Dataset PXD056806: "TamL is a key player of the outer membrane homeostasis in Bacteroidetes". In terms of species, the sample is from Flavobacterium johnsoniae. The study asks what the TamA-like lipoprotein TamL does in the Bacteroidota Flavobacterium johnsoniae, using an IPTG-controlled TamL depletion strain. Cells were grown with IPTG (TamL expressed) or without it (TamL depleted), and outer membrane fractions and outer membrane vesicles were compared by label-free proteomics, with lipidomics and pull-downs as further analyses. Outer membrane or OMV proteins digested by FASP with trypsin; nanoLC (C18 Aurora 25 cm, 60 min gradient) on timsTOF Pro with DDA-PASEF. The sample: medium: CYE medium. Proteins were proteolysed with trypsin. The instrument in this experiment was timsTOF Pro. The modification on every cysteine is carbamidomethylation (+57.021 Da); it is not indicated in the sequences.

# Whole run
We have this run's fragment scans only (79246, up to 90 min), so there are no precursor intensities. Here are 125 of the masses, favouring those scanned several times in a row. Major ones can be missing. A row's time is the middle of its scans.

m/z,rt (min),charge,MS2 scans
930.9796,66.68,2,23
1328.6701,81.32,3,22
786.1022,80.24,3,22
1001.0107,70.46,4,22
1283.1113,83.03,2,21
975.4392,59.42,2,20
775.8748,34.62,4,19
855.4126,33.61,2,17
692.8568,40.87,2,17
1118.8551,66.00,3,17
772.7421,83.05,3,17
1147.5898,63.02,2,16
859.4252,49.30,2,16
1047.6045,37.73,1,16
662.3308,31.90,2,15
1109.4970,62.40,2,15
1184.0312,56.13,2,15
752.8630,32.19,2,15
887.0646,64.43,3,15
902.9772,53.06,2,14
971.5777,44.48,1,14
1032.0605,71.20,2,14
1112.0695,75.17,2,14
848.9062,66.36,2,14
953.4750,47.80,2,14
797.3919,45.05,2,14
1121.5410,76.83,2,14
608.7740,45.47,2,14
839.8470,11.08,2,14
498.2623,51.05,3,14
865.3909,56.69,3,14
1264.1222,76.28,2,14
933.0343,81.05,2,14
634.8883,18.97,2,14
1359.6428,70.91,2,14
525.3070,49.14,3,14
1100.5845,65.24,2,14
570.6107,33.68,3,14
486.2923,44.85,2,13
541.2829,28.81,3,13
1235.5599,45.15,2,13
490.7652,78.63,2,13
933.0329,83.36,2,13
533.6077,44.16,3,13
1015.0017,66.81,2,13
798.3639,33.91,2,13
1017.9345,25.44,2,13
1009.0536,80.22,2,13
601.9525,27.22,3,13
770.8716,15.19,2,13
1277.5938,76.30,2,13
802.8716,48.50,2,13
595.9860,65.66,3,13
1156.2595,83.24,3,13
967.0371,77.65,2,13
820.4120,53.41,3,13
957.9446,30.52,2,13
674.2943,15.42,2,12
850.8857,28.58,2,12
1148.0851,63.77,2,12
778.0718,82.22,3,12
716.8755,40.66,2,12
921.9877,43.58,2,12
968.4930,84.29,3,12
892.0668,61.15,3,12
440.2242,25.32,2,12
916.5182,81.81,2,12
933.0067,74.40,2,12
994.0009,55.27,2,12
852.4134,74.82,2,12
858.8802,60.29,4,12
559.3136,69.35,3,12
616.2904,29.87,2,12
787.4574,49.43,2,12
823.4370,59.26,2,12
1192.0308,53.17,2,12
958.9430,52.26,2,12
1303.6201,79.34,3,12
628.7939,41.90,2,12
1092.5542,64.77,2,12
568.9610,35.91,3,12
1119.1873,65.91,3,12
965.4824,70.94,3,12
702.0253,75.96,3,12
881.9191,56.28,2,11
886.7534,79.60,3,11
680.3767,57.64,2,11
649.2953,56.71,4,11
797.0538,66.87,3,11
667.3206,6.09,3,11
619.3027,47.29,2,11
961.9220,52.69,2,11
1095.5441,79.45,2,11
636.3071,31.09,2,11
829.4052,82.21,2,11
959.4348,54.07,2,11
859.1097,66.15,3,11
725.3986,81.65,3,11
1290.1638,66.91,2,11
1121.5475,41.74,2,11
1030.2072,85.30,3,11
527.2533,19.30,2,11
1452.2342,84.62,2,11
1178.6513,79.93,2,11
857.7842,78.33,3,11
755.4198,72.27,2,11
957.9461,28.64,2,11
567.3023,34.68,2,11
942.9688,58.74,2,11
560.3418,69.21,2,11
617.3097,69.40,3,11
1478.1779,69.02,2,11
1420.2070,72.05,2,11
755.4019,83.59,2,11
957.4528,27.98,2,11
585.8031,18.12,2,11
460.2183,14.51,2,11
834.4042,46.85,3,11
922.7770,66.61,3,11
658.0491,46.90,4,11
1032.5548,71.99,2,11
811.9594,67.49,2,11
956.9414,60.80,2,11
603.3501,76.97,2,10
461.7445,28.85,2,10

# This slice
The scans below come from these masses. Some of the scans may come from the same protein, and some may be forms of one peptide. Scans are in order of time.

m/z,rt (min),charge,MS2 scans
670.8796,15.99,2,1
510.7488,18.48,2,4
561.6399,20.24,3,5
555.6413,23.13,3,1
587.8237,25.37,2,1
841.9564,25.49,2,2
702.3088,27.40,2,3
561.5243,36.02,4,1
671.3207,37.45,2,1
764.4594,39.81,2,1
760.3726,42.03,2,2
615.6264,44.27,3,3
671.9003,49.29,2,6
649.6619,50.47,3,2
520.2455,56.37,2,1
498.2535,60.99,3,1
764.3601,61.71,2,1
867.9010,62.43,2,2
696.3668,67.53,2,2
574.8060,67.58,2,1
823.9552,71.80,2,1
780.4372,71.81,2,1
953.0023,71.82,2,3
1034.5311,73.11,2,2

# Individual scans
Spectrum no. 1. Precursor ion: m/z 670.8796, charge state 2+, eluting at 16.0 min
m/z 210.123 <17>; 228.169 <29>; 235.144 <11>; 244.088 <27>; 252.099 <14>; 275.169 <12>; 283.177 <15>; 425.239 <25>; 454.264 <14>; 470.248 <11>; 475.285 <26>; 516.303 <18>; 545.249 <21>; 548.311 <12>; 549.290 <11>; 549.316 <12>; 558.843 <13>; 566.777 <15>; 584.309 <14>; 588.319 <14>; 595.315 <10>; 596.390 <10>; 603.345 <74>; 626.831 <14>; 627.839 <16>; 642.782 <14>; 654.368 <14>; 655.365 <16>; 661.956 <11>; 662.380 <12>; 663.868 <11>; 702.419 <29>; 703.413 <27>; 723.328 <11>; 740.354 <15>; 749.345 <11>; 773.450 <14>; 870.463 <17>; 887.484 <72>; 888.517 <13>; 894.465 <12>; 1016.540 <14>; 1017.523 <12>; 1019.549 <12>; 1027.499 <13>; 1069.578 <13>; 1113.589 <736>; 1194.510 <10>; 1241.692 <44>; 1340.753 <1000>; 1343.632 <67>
Plausible peptides: {"VKPENAVQTVGAK": "99%"}
Protein: TonB-dependent siderophore receptor (Fjoh_2280, A5FHK7)
Peak identities: y3 275.169, y5 475.285, y6 603.345, y7 702.419, y8 773.450, y9 887.484, y10 1016.540, y11 1113.589, y12 1241.692, b2 228.169, b4 454.264, y9-NH3 870.463, parent-NH3 2+ 662.380, parent 1340.753

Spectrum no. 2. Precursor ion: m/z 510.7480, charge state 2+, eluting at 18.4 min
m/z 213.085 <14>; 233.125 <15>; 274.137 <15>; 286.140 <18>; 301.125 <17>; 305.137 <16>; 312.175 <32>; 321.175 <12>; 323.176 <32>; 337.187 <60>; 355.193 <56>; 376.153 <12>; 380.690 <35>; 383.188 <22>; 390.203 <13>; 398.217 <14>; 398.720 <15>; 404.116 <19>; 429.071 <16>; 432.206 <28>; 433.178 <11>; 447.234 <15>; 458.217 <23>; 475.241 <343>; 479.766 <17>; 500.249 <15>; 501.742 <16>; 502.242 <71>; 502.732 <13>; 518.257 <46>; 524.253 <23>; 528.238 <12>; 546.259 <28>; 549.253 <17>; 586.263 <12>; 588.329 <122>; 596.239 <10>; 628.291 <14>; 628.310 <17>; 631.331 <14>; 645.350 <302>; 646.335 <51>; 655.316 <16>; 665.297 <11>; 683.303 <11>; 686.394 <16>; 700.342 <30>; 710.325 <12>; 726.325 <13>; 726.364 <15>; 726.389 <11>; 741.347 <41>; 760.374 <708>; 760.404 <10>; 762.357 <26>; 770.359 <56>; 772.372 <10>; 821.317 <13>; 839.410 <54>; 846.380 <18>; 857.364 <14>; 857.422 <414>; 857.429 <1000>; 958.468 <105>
Plausible peptides: {"YPDGIYHR": "99%"}
Protein: TonB-dependent siderophore receptor (Fjoh_2280, A5FHK7)
Peak identities: y2 312.175, y3 475.241, y4 588.329, y5 645.350, y5 2+ 323.176, y6 760.374, y6 2+ 380.690, y7 857.429, b3 376.153, b4 433.178, b5 546.259, b7 846.380, y3-NH3 458.217, y5-NH3 628.310, y7-H2O 839.410, b5-H2O 528.238, a2 233.125, parent-H2O 2+ 501.742, parent-NH3 2+ 502.242, DGI internal 286.140

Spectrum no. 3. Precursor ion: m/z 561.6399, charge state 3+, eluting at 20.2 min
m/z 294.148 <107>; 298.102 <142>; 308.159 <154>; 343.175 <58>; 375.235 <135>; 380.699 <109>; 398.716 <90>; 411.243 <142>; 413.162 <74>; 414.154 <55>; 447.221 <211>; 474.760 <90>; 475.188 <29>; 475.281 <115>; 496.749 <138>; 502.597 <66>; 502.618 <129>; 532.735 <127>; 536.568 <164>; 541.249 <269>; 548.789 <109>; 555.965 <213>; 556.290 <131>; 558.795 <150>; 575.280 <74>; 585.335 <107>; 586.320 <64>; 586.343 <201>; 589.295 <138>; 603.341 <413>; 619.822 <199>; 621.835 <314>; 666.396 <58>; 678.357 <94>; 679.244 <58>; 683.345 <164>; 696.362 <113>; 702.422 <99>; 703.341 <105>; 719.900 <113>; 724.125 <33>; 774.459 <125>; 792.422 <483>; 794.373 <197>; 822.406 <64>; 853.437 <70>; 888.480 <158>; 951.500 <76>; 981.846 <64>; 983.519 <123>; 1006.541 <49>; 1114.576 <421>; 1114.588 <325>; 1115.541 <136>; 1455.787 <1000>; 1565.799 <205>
Compared with scan 1, this peptide measures about 342.15 Da heavier. Recurring here: scan 1's y5, y6 and y7.
Plausible peptides: {"VQNVKPEN(deam)AVQTVGAK": "98%"}
Protein: TonB-dependent siderophore receptor (Fjoh_2280, A5FHK7)
Peak identities: y5 475.281, y6 603.341, y7 702.422, y9 888.480, y11 1114.576, y12 2+ 621.835, y14 1455.787, y15 2+ 792.422, b6 666.396, y6-H2O 585.335, y6-NH3 586.320, y11-H2O 2+ 548.789, y15-H2O 1565.799, b8-NH3 2+ 447.221, b13-NH3 2+ 696.362, parent-NH3 3+ 555.965

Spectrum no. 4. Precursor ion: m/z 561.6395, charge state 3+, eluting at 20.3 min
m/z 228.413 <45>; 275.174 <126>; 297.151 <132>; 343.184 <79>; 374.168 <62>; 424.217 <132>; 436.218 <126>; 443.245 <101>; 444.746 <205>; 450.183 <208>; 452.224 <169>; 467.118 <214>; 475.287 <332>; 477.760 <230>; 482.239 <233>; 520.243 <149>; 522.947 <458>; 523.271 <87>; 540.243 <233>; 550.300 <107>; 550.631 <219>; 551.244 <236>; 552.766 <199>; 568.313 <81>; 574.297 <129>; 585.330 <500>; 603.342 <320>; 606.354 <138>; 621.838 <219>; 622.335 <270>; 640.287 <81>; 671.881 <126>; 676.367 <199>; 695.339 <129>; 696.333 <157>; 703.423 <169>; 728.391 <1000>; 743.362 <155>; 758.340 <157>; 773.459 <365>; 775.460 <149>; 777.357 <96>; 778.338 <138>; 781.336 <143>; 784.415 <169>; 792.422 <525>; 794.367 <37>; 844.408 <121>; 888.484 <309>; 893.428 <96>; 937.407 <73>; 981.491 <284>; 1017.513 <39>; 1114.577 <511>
Same precursor as scan 3 and at about the same time. Shared peaks include that scan's y5, y6, y9, y11, y12 2+ and y15 2+.
Plausible peptides: {"VQNVKPEN(deam)AVQTVGAK": "99%"}
Protein: TonB-dependent siderophore receptor (Fjoh_2280, A5FHK7)
Peak identities: y3 275.174, y5 475.287, y6 603.342, y8 773.459, y9 888.484, y9 2+ 444.746, y10 1017.513, y11 1114.577, y12 2+ 621.838, y14 2+ 728.391, y15 2+ 792.422, b9 981.491, y6-H2O 585.330, b4-NH3 424.217, b8-NH3 893.428, y12 2+ isotope 622.335

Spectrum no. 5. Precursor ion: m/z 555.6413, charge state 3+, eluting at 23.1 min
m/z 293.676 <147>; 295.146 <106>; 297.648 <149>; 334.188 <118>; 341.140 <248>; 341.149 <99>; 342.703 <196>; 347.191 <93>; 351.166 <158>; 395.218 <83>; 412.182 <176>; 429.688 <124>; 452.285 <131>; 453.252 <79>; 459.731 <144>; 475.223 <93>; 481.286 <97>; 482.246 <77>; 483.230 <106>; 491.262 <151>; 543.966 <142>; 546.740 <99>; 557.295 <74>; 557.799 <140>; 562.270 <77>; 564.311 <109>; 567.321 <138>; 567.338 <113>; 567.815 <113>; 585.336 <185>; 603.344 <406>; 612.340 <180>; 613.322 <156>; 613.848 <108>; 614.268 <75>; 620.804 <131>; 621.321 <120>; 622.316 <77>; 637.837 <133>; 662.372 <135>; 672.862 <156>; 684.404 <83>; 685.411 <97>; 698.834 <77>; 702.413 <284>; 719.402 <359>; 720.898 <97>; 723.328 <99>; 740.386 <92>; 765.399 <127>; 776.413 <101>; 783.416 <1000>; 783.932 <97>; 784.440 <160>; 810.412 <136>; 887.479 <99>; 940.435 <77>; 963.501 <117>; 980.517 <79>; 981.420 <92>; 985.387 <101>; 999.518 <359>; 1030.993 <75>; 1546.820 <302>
Plausible peptides: none found

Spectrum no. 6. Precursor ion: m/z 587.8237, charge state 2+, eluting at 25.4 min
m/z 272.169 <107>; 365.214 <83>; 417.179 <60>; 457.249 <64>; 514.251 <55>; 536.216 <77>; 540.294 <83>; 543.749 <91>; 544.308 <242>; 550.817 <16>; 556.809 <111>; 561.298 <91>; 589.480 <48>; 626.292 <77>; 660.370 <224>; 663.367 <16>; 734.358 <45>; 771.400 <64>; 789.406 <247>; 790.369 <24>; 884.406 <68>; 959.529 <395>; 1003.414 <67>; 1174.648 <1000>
Plausible peptides: {"SKGIEVDVTAR": "99%"}
Protein: TonB-dependent siderophore receptor (Fjoh_2280, A5FHK7)
Peak identities: y5 561.298, y6 660.370, y7 789.406, y9 959.529, y10 2+ 544.308, y7-H2O 771.400, parent 1174.648

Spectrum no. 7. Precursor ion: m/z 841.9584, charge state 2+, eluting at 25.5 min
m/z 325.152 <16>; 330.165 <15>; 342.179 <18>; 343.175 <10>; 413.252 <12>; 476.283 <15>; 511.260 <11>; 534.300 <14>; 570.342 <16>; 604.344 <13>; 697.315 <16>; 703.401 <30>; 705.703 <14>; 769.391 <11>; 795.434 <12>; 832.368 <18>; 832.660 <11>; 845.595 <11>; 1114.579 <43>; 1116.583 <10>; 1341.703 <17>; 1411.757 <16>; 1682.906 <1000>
Plausible peptides: {"VQNVKPENAVQ(deam)TVGAK": "50%"}
Protein: TonB-dependent siderophore receptor (Fjoh_2280, A5FHK7), if the peptide is right
Peak identities: y7 703.401, y11 1114.579, b3 342.179, b7 795.434, b3-NH3 325.152, parent 1682.906

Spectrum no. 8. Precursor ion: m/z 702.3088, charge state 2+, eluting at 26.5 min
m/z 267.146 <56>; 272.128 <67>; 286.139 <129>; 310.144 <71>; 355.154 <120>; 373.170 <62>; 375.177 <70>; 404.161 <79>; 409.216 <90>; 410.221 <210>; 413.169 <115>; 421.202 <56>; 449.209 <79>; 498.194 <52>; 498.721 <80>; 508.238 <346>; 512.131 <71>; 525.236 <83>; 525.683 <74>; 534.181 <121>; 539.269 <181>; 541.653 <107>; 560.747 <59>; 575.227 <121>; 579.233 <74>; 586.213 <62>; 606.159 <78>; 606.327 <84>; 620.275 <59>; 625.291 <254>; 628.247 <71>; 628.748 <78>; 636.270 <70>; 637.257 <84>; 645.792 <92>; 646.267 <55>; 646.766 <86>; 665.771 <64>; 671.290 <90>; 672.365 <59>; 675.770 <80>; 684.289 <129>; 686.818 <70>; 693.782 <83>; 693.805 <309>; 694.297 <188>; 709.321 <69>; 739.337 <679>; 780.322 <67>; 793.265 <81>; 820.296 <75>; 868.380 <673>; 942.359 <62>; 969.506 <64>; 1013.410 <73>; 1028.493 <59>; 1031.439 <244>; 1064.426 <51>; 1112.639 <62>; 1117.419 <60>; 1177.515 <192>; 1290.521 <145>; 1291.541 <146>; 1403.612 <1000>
Plausible peptides: {"IN(deam)GSYENSESFR": "98%"}
Protein: TonB-dependent siderophore receptor (Fjoh_2280, A5FHK7)
Peak identities: y3 409.216, y5 625.291, y6 739.337, y7 868.380, y8 1031.439, y11 1290.521, b3 286.139, b4 373.170

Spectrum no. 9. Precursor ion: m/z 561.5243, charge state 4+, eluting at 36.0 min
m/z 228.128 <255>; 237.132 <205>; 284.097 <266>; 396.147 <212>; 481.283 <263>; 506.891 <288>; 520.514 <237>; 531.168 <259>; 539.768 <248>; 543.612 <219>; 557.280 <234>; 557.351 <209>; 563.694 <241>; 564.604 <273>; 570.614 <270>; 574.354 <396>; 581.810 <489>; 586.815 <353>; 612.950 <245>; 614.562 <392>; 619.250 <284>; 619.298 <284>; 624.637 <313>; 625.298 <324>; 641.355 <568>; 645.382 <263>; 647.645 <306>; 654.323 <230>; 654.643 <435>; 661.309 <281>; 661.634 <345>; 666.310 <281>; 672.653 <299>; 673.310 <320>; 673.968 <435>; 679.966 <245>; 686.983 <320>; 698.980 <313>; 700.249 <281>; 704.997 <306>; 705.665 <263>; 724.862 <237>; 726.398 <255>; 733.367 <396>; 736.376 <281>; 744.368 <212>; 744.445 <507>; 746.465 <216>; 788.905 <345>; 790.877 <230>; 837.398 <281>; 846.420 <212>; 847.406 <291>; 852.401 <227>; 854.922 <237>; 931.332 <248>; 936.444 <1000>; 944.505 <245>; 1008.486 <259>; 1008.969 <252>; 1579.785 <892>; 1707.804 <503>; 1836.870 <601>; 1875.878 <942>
Plausible peptides: {"INGSYENSESFRDVVKNER": "90%"}
Protein: TonB-dependent siderophore receptor (Fjoh_2280, A5FHK7)
Peak identities: y6 744.445, y9 2+ 581.810, y12 2+ 733.367, y13 1579.785, y14 2+ 854.922, y15 2+ 936.444, y15 3+ 624.637, y17 2+ 1008.486, y17 3+ 672.653, y12-NH3 2+ 724.862

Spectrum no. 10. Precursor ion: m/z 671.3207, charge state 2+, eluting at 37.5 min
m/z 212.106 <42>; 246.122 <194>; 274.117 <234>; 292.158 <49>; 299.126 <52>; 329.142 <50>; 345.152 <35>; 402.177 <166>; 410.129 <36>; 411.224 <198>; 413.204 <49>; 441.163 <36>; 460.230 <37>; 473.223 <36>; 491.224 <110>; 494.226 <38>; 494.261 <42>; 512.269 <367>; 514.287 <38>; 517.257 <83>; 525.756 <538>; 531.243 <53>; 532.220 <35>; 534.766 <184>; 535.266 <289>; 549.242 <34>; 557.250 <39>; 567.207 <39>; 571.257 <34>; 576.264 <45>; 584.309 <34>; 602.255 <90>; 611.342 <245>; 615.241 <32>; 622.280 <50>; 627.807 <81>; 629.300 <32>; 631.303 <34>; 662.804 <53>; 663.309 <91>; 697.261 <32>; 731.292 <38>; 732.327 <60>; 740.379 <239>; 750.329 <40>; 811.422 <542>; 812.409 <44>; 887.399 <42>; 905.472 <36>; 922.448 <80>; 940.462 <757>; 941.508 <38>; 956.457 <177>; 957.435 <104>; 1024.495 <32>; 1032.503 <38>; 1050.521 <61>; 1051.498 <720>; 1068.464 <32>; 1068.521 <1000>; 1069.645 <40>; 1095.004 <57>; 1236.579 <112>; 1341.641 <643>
Plausible peptides: {"SWQEAEVTTYK": "99%"}
Protein: TonB-dependent siderophore receptor (Fjoh_2280, A5FHK7)
Peak identities: y3 411.224, y4 512.269, y5 611.342, y6 740.379, y7 811.422, y8 940.462, y9 1068.521, y9 2+ 534.766, y10 2+ 627.807, b2 274.117, b3 402.177, b5 602.255, b6 731.292, y4-H2O 494.261, y8-H2O 922.448, y9-H2O 1050.521, y9-NH3 1051.498, y9-H2O 2+ 525.756, y10-H2O 1236.579, a2 246.122, parent-NH3 2+ 662.804

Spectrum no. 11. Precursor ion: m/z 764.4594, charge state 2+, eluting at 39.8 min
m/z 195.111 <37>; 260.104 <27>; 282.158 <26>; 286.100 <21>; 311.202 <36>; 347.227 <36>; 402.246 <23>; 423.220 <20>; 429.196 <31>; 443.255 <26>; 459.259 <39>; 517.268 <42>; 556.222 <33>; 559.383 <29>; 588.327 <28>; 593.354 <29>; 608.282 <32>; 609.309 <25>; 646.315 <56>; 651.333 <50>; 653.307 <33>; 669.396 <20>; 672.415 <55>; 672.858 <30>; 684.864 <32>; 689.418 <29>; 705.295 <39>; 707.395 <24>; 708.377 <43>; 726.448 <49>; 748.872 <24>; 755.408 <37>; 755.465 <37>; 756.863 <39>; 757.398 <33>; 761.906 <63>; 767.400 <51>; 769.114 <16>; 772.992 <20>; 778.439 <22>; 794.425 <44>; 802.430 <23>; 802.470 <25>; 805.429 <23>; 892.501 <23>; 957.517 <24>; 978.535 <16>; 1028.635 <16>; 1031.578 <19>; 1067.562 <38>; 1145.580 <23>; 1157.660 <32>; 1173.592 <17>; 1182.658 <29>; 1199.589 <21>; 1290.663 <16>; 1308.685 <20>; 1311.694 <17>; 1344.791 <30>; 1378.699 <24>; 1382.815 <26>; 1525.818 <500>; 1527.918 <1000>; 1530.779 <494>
Plausible peptides: {"GKKGEILNEVIVTK": "90%"}
Protein: TonB-dependent siderophore receptor (Fjoh_2280, A5FHK7)
Peak identities: y3 347.227, y5 559.383, y7 802.470, y9 1028.635, y10 1157.660, b7 726.448, parent-H2O 2+ 755.465, parent 1527.918

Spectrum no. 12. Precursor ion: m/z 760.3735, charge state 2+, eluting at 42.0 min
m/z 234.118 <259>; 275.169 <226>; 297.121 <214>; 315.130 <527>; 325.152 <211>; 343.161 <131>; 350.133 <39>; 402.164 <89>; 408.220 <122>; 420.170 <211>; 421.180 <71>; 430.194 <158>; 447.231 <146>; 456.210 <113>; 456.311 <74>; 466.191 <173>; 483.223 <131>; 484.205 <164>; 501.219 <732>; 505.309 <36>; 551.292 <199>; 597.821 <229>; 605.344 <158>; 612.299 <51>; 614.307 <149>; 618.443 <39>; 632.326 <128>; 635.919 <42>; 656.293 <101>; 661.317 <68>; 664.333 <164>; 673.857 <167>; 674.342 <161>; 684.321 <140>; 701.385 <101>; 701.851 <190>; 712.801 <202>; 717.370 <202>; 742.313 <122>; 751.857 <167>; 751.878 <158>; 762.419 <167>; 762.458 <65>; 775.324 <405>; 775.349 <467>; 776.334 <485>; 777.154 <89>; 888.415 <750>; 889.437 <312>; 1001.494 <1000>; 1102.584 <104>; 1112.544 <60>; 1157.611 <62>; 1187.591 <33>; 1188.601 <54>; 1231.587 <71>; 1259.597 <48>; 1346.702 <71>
Plausible peptides: {"SSSASVLLN(deam)HDFNK": "90%"}
Protein: TonB-dependent siderophore receptor (Fjoh_2280, A5FHK7)
Peak identities: y3 408.220, y6 775.349, y7 888.415, y8 1001.494, y10 1187.591, b5 420.170, b7 632.326, b11 1112.544, b12 1259.597, y12-H2O 2+ 664.333, b4-H2O 315.130, b5-H2O 402.164, b6-H2O 501.219, b7-H2O 614.307, a12 1231.587, parent-NH3 2+ 751.857

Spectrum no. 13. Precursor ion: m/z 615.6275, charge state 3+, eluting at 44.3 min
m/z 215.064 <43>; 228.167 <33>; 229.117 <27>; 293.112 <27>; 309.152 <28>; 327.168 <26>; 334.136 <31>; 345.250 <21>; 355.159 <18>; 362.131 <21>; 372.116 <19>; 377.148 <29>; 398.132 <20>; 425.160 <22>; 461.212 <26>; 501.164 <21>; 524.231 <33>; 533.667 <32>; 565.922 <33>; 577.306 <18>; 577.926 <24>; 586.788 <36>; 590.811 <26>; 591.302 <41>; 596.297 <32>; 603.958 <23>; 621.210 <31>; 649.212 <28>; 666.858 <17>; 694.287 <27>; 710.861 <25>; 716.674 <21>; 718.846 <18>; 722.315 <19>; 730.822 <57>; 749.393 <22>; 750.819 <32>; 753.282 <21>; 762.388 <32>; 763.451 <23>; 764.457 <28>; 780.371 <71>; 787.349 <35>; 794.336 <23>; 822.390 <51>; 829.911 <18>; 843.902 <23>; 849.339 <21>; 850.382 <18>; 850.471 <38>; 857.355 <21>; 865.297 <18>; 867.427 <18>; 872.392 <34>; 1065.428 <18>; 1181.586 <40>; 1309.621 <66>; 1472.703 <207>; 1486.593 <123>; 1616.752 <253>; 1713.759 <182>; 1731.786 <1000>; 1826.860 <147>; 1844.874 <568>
Compared with scan 8, this peptide measures about 441.26 Da heavier. Moved by the same mass: scan 8's y3 to 850.471 (y7 here), y7 to 1309.621 (y11 here), y8 to 1472.703 (y12 here), y11 to 1731.786 (y15 here).
Plausible peptides: {"IN(deam)GSYENSESFRDVVK": "95%"}
Protein: TonB-dependent siderophore receptor (Fjoh_2280, A5FHK7)
Peak identities: y3 345.250, y6 763.451, y7 850.471, y10 2+ 590.811, y11 1309.621, y12 1472.703, y13 2+ 780.371, y14 1616.752, y15 1731.786, b2 229.117, b13 2+ 750.819, y15-H2O 1713.759, b4-H2O 355.159, b8-NH3 849.339, parent 1844.874, YE internal 293.112

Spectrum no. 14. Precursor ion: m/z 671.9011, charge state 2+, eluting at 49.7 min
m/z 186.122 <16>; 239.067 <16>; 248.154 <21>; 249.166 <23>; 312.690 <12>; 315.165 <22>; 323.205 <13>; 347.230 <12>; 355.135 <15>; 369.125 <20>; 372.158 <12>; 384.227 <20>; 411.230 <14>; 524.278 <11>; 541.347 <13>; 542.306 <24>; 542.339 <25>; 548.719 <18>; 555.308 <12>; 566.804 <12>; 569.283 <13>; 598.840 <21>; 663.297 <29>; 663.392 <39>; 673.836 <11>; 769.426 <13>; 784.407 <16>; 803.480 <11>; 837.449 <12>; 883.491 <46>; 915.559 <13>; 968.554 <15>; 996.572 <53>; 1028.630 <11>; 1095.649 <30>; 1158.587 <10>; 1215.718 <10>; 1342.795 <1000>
Plausible peptides: {"KGEILNEVIVTK": "99%"}
Protein: TonB-dependent siderophore receptor (Fjoh_2280, A5FHK7)
Peak identities: y3 347.230, y8 915.559, y9 1028.630, b2 186.122, b3 315.165, b7 784.407, b8 883.491, b9 996.572, b10 1095.649, b11 2+ 598.840, b4-NH3 411.230, parent-NH3 2+ 663.392, parent 1342.795

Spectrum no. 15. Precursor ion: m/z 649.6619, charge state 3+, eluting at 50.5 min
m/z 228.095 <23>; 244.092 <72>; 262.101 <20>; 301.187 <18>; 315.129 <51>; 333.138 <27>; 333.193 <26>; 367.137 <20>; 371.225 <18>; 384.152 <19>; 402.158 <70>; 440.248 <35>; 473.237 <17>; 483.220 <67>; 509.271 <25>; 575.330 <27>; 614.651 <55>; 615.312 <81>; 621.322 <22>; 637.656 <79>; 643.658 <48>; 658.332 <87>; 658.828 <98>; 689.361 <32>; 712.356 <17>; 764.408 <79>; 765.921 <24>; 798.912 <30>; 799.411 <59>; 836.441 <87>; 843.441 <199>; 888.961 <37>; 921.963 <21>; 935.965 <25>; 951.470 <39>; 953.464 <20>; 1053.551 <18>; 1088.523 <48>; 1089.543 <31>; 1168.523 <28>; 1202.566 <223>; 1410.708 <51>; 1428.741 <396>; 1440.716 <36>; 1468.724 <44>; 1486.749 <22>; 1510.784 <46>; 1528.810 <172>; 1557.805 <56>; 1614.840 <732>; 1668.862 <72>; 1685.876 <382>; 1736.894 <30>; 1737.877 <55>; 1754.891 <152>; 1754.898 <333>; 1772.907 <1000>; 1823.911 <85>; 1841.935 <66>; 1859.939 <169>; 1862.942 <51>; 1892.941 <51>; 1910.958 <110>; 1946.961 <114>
Against scan 12, the neutral mass is about 427.23 Da heavier. Shifted by that mass: scan 12's y6 to 1202.566 (y9 here), y8 to 1428.741 (y11 here), y10 to 1614.840 (y13 here).
Plausible peptides: {"SSSASVLLNHDFNKNWK": "99%"}
Protein: TonB-dependent siderophore receptor (Fjoh_2280, A5FHK7)
Peak identities: y2 333.193, y4 575.330, y6 836.441, y7 951.470, y8 1088.523, y9 1202.566, y10 2+ 658.332, y11 1428.741, y12 2+ 764.408, y13 1614.840, y14 1685.876, y14 2+ 843.441, y15 1772.907, y16 1859.939, b3 262.101, b4 333.138, y12-NH3 1510.784, y13-H2O 2+ 798.912, y13-NH3 2+ 799.411, y14-NH3 1668.862, y15-H2O 1754.898, y16-H2O 1841.935, y16-NH3 2+ 921.963, b3-H2O 244.092, b4-H2O 315.129, b5-H2O 402.158, parent-H2O 3+ 643.658, parent 1946.961, NHD internal 367.137, y10 2+ isotope 658.828

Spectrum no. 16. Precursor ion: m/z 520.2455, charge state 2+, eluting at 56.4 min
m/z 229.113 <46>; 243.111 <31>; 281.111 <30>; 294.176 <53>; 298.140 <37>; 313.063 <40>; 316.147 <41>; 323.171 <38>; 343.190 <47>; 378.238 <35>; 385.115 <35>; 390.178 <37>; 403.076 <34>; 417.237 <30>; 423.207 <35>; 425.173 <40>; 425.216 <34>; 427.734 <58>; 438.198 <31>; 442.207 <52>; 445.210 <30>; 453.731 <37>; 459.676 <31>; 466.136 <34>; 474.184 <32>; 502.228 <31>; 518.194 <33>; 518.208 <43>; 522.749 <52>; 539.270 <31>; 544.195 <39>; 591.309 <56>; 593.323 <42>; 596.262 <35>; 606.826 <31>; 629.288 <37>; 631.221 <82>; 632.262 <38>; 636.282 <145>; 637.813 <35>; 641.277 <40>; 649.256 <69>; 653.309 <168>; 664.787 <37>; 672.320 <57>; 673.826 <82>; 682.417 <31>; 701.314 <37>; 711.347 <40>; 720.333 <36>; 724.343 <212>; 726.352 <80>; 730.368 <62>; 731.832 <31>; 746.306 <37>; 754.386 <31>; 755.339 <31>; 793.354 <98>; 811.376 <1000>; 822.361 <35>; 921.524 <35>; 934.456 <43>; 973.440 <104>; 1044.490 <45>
Plausible peptides: {"DLSANNMFK": "99%"}
Protein: TonB-dependent siderophore receptor (Fjoh_2280, A5FHK7)
Peak identities: y2 294.176, y3 425.216, y4 539.270, y5 653.309, y6 724.343, y7 811.376, b2 229.113, b3 316.147, b7 746.306, y5-NH3 636.282, y7-H2O 793.354, y8-H2O 2+ 453.731, b3-H2O 298.140

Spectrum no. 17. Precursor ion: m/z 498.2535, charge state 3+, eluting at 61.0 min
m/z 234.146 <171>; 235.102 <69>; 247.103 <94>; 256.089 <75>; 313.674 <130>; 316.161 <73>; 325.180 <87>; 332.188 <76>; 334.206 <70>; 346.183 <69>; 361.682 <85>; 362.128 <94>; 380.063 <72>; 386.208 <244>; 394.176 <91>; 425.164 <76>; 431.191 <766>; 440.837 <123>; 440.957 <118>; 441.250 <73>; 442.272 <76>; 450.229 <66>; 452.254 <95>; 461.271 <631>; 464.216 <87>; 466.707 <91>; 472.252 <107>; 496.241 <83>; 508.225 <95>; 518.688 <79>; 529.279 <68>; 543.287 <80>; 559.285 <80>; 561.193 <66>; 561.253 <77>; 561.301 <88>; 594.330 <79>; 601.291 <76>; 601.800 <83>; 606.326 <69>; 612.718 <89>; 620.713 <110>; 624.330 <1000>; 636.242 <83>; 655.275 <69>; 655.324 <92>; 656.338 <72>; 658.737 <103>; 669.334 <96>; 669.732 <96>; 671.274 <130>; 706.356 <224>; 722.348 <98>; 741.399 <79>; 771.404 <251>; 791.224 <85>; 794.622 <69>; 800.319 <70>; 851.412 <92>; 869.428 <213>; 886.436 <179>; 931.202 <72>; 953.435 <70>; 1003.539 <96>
Plausible peptides: {"YKPAFDFYGGLSK": "99%"}
Protein: TonB-dependent siderophore receptor (Fjoh_2280, A5FHK7)
Peak identities: y2 234.146, y5 461.271, y6 624.330, y7 771.404, y7 2+ 386.208, y8 886.436, y11 2+ 601.291, b6 722.348, b6 2+ 361.682, b7 869.428, y6-H2O 606.326, y12-H2O 2+ 656.338, b7-H2O 851.412, b8-NH3 2+ 508.225, PAFD internal 431.191

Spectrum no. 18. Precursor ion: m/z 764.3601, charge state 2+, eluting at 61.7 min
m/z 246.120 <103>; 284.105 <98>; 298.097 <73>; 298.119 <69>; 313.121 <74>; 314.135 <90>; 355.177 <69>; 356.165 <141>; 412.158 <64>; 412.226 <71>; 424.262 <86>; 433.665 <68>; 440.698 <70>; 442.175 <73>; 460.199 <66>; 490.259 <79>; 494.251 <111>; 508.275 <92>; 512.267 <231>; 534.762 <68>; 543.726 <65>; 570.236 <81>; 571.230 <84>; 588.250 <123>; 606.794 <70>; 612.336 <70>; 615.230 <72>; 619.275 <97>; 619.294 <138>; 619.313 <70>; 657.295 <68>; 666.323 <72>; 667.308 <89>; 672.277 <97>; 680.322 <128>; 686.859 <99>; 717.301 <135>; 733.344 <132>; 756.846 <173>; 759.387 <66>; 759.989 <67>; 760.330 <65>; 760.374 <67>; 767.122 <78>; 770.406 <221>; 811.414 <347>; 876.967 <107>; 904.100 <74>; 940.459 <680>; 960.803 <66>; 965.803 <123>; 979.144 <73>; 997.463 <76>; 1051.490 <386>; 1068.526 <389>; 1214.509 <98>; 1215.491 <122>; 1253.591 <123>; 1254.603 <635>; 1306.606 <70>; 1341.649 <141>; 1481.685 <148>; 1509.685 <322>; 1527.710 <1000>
Compared with scan 10, this peptide measures about 186.08 Da heavier. The peaks in common include scan 10's y4, y7, y8, y9 and y9 2+. Moved by the same mass: scan 10's b2 to 460.199 (b3 here), b3 to 588.250 (b4 here).
Plausible peptides: {"WSWQEAEVTTYK": "99%"}
Protein: TonB-dependent siderophore receptor (Fjoh_2280, A5FHK7)
Peak identities: y4 512.267, y7 811.414, y8 940.459, y9 1068.526, y9 2+ 534.762, y10 1254.603, y11 1341.649, b3 460.199, b4 588.250, b5 717.301, y4-H2O 494.251, y9-NH3 1051.490, y10-NH3 2+ 619.294, b4-H2O 570.236, b4-NH3 571.230, a2 246.120, parent 1527.710

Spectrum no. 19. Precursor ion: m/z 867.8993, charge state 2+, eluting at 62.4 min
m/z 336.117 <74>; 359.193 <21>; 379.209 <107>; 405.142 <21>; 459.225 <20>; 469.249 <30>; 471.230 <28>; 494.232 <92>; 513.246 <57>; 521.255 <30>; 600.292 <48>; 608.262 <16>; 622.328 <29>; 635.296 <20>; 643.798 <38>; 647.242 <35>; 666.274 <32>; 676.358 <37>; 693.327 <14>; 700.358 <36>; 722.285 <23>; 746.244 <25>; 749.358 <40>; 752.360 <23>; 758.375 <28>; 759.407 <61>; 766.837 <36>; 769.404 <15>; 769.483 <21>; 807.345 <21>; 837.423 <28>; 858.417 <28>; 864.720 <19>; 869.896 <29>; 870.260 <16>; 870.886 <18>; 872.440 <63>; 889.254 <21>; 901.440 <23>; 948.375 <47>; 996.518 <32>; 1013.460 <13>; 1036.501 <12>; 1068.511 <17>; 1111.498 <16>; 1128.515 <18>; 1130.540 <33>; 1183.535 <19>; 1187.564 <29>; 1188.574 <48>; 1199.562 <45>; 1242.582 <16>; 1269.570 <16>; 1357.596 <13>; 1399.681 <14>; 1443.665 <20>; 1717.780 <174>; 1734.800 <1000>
Plausible peptides: {"GYDLSANNMFKN(deam)GFR": "99%"}
Protein: TonB-dependent siderophore receptor (Fjoh_2280, A5FHK7)
Peak identities: y3 379.209, y4 494.232, y5 622.328, y6 769.404, y9 1128.515, y10 1199.562, y10 2+ 600.292, y11 2+ 643.798, y12 1399.681, b3 336.117, y6-NH3 752.360, y9-NH3 1111.498, y11-NH3 1269.570, y11-NH3 2+ 635.296, y13-NH3 2+ 749.358, b9-H2O 948.375, NMFK internal 521.255

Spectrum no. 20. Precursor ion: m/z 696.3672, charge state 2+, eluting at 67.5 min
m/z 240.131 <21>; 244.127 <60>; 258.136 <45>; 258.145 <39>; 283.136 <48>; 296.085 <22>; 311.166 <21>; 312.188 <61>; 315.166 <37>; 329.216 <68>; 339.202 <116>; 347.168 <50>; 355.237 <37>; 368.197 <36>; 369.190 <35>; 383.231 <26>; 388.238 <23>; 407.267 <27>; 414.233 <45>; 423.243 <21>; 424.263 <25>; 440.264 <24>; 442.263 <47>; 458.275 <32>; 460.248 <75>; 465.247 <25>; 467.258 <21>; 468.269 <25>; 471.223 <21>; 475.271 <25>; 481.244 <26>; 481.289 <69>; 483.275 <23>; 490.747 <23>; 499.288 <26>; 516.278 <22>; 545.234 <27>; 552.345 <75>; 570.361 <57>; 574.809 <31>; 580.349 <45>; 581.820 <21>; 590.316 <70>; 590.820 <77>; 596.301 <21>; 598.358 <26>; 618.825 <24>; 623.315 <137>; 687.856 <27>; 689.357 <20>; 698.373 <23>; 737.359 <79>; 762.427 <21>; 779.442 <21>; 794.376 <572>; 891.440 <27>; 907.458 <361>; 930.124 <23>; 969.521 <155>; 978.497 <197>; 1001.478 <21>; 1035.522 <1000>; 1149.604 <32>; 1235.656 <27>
Plausible peptides: {"GVSIGAIGNYIGDR": "99%"}
Protein: TonB-dependent siderophore receptor (Fjoh_2280, A5FHK7)
Peak identities: y3 347.168, y4 460.248, y5 623.315, y6 737.359, y7 794.376, y8 907.458, y9 978.497, y10 1035.522, y11 2+ 574.809, y12 1235.656, b3 244.127, b5 414.233, b7 598.358, y9-NH3 2+ 481.244, b4-H2O 339.202, b6-H2O 467.258, b7-H2O 580.349, a7 570.361, parent-NH3 2+ 687.856, SIG internal 258.145, IGAI internal 355.237

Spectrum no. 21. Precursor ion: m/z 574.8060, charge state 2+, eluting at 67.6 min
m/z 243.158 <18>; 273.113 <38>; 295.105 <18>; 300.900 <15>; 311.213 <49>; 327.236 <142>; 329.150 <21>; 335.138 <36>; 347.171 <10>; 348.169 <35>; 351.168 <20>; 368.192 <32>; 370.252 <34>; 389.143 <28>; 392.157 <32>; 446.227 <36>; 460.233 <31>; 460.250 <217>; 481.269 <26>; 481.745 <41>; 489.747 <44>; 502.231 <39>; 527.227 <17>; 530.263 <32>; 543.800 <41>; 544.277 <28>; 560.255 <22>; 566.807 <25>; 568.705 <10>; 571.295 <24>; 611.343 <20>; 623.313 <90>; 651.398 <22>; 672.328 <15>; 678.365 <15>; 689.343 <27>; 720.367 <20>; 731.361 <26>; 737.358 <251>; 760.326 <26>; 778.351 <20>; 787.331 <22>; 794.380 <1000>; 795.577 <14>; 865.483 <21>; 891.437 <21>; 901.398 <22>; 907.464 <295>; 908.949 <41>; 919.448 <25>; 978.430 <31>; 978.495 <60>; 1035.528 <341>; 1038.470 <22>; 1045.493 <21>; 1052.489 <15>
Against scan 20, the neutral mass is about 243.12 Da lighter. Recurring here: scan 20's y3, y4, y5, y6, y7, y8, y9 and y10.
Plausible peptides: {"IGAIGNYIGDR": "99%"}
Protein: TonB-dependent siderophore receptor (Fjoh_2280, A5FHK7)
Peak identities: y3 347.171, y4 460.250, y5 623.313, y6 737.358, y7 794.380, y8 907.464, y9 978.495, y9 2+ 489.747, y10 1035.528, y3-H2O 329.150, b7-NH3 672.328

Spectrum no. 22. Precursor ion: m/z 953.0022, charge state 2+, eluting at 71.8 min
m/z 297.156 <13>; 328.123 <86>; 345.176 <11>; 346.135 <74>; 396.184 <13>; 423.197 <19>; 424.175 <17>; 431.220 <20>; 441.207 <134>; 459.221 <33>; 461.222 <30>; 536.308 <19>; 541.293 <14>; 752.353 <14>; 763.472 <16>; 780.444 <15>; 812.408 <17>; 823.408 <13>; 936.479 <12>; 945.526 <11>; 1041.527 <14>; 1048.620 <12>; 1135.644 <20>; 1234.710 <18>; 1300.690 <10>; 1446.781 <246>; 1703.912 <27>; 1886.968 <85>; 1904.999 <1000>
Plausible peptides: {"NSGSIPDVSGLDKVEFLK": "99%"}
Protein: TonB-dependent siderophore receptor (Fjoh_2280, A5FHK7)
Peak identities: y4 536.308, y6 763.472, y9 1048.620, y10 1135.644, y11 1234.710, y13 1446.781, y14 2+ 780.444, y16 1703.912, b4 346.135, b5 459.221, b16 2+ 823.408, b4-H2O 328.123, b5-H2O 441.207, b8-H2O 752.353, parent 1904.999, SGSI internal 345.176

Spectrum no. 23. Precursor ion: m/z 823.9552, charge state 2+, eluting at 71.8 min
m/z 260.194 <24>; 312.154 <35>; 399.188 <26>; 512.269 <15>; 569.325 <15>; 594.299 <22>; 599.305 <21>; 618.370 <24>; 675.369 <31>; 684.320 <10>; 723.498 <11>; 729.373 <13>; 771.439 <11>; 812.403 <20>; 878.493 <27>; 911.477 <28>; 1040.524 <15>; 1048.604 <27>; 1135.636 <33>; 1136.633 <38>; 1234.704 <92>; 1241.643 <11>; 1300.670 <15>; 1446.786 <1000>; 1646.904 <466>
Relative to scan 22, the neutral mass is about 258.09 Da lighter. Shared peaks include that scan's y9, y10, y11 and y13.
Plausible peptides: {"SIPDVSGLDKVEFLK": "99%"}
Protein: TonB-dependent siderophore receptor (Fjoh_2280, A5FHK7)
Peak identities: y2 260.194, y7 878.493, y9 1048.604, y10 1135.636, y11 1234.704, y12 2+ 675.369, y13 1446.786, b5 512.269, b6 599.305, y14-H2O 2+ 771.439, parent 1646.904, PDV internal 312.154, PDVS internal 399.188, y10 isotope 1136.633

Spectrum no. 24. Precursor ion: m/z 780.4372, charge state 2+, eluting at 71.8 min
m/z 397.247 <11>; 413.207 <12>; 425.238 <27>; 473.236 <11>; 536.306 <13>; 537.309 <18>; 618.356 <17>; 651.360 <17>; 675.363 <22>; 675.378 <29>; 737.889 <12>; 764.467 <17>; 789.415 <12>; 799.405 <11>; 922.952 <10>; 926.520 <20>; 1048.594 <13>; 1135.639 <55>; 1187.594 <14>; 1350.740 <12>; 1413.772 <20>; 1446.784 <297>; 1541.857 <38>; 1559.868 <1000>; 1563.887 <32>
Against scan 23, the neutral mass is about 87.04 Da lighter. The peaks in common include that scan's y9, y10, y12 2+ and y13. Shifted by that mass: scan 23's b5 to 425.238 (b4 here).
Plausible peptides: {"IPDVSGLDKVEFLK": "90%"}
Protein: TonB-dependent siderophore receptor (Fjoh_2280, A5FHK7)
Peak identities: y4 536.306, y9 1048.594, y10 1135.639, y12 2+ 675.363, y13 1446.784, b4 425.238, b13 1413.772, y5-NH3 618.356, parent 1559.868

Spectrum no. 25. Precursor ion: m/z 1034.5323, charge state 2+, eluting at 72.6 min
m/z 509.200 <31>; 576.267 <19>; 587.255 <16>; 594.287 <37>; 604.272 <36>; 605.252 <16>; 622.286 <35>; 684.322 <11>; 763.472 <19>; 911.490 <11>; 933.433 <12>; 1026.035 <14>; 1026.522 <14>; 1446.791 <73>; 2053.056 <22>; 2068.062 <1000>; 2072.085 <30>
Compared with scan 22, the neutral mass is about 163.06 Da heavier. The peaks in common include that scan's y6 and y13. Shifted by that mass: that scan's b4 to 509.200 (b5 here), b5 to 622.286 (b6 here).
Plausible peptides: {"YNSGSIPDVSGLDKVEFLK": "60%"}
Protein: TonB-dependent siderophore receptor (Fjoh_2280, A5FHK7), if the peptide is right
Peak identities: y6 763.472, y13 1446.791, b5 509.200, b6 622.286, b9 933.433, b6-H2O 604.272, b6-NH3 605.252, a6 594.287, parent 2068.062

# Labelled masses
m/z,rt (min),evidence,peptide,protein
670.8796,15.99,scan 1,VKPENAVQTVGAK,TonB-dependent siderophore receptor (A5FHK7)
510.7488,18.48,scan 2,YPDGIYHR,TonB-dependent siderophore receptor (A5FHK7)
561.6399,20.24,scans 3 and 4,VQNVKPEN(deam)AVQTVGAK,TonB-dependent siderophore receptor (A5FHK7)
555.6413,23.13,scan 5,unassigned,-
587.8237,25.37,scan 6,SKGIEVDVTAR,TonB-dependent siderophore receptor (A5FHK7)
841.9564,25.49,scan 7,VQNVKPENAVQ(deam)TVGAK (only a guess),"TonB-dependent siderophore receptor (A5FHK7), if the peptide is right"
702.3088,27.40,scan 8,IN(deam)GSYENSESFR,TonB-dependent siderophore receptor (A5FHK7)
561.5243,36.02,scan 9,INGSYENSESFRDVVKNER,TonB-dependent siderophore receptor (A5FHK7)
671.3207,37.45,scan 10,SWQEAEVTTYK,TonB-dependent siderophore receptor (A5FHK7)
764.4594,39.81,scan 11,GKKGEILNEVIVTK,TonB-dependent siderophore receptor (A5FHK7)
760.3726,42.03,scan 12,SSSASVLLN(deam)HDFNK,TonB-dependent siderophore receptor (A5FHK7)
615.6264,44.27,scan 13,IN(deam)GSYENSESFRDVVK,TonB-dependent siderophore receptor (A5FHK7)
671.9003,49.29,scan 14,KGEILNEVIVTK,TonB-dependent siderophore receptor (A5FHK7)
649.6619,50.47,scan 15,SSSASVLLNHDFNKNWK,TonB-dependent siderophore receptor (A5FHK7)
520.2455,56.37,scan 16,DLSANNMFK,TonB-dependent siderophore receptor (A5FHK7)
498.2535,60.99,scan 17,YKPAFDFYGGLSK,TonB-dependent siderophore receptor (A5FHK7)
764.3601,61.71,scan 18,WSWQEAEVTTYK,TonB-dependent siderophore receptor (A5FHK7)
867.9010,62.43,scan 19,GYDLSANNMFKN(deam)GFR,TonB-dependent siderophore receptor (A5FHK7)
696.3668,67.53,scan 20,GVSIGAIGNYIGDR,TonB-dependent siderophore receptor (A5FHK7)
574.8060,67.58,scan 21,IGAIGNYIGDR,TonB-dependent siderophore receptor (A5FHK7)
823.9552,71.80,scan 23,SIPDVSGLDKVEFLK,TonB-dependent siderophore receptor (A5FHK7)
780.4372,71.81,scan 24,IPDVSGLDKVEFLK,TonB-dependent siderophore receptor (A5FHK7)
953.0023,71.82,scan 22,NSGSIPDVSGLDKVEFLK,TonB-dependent siderophore receptor (A5FHK7)
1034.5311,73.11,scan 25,YNSGSIPDVSGLDKVEFLK (uncertain),"TonB-dependent siderophore receptor (A5FHK7), if the peptide is right"

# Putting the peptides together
- Scans 1, 2, 3, 4, 6, 8, 9, 10, 11, 12, 13, 14, 15, 16, 17, 18, 19, 20, 21, 22, 23 and 24: 21 peptides of TonB-dependent siderophore receptor (Fjoh_2280, A5FHK7). These scans cover residues 36-49, 115-129, 131-148, 189-201, 207-225, 286-302, 442-453, 460-475, 580-590, 647-660 and 675-682 of its 742 residues. Scans 7 and 25 may belong here too.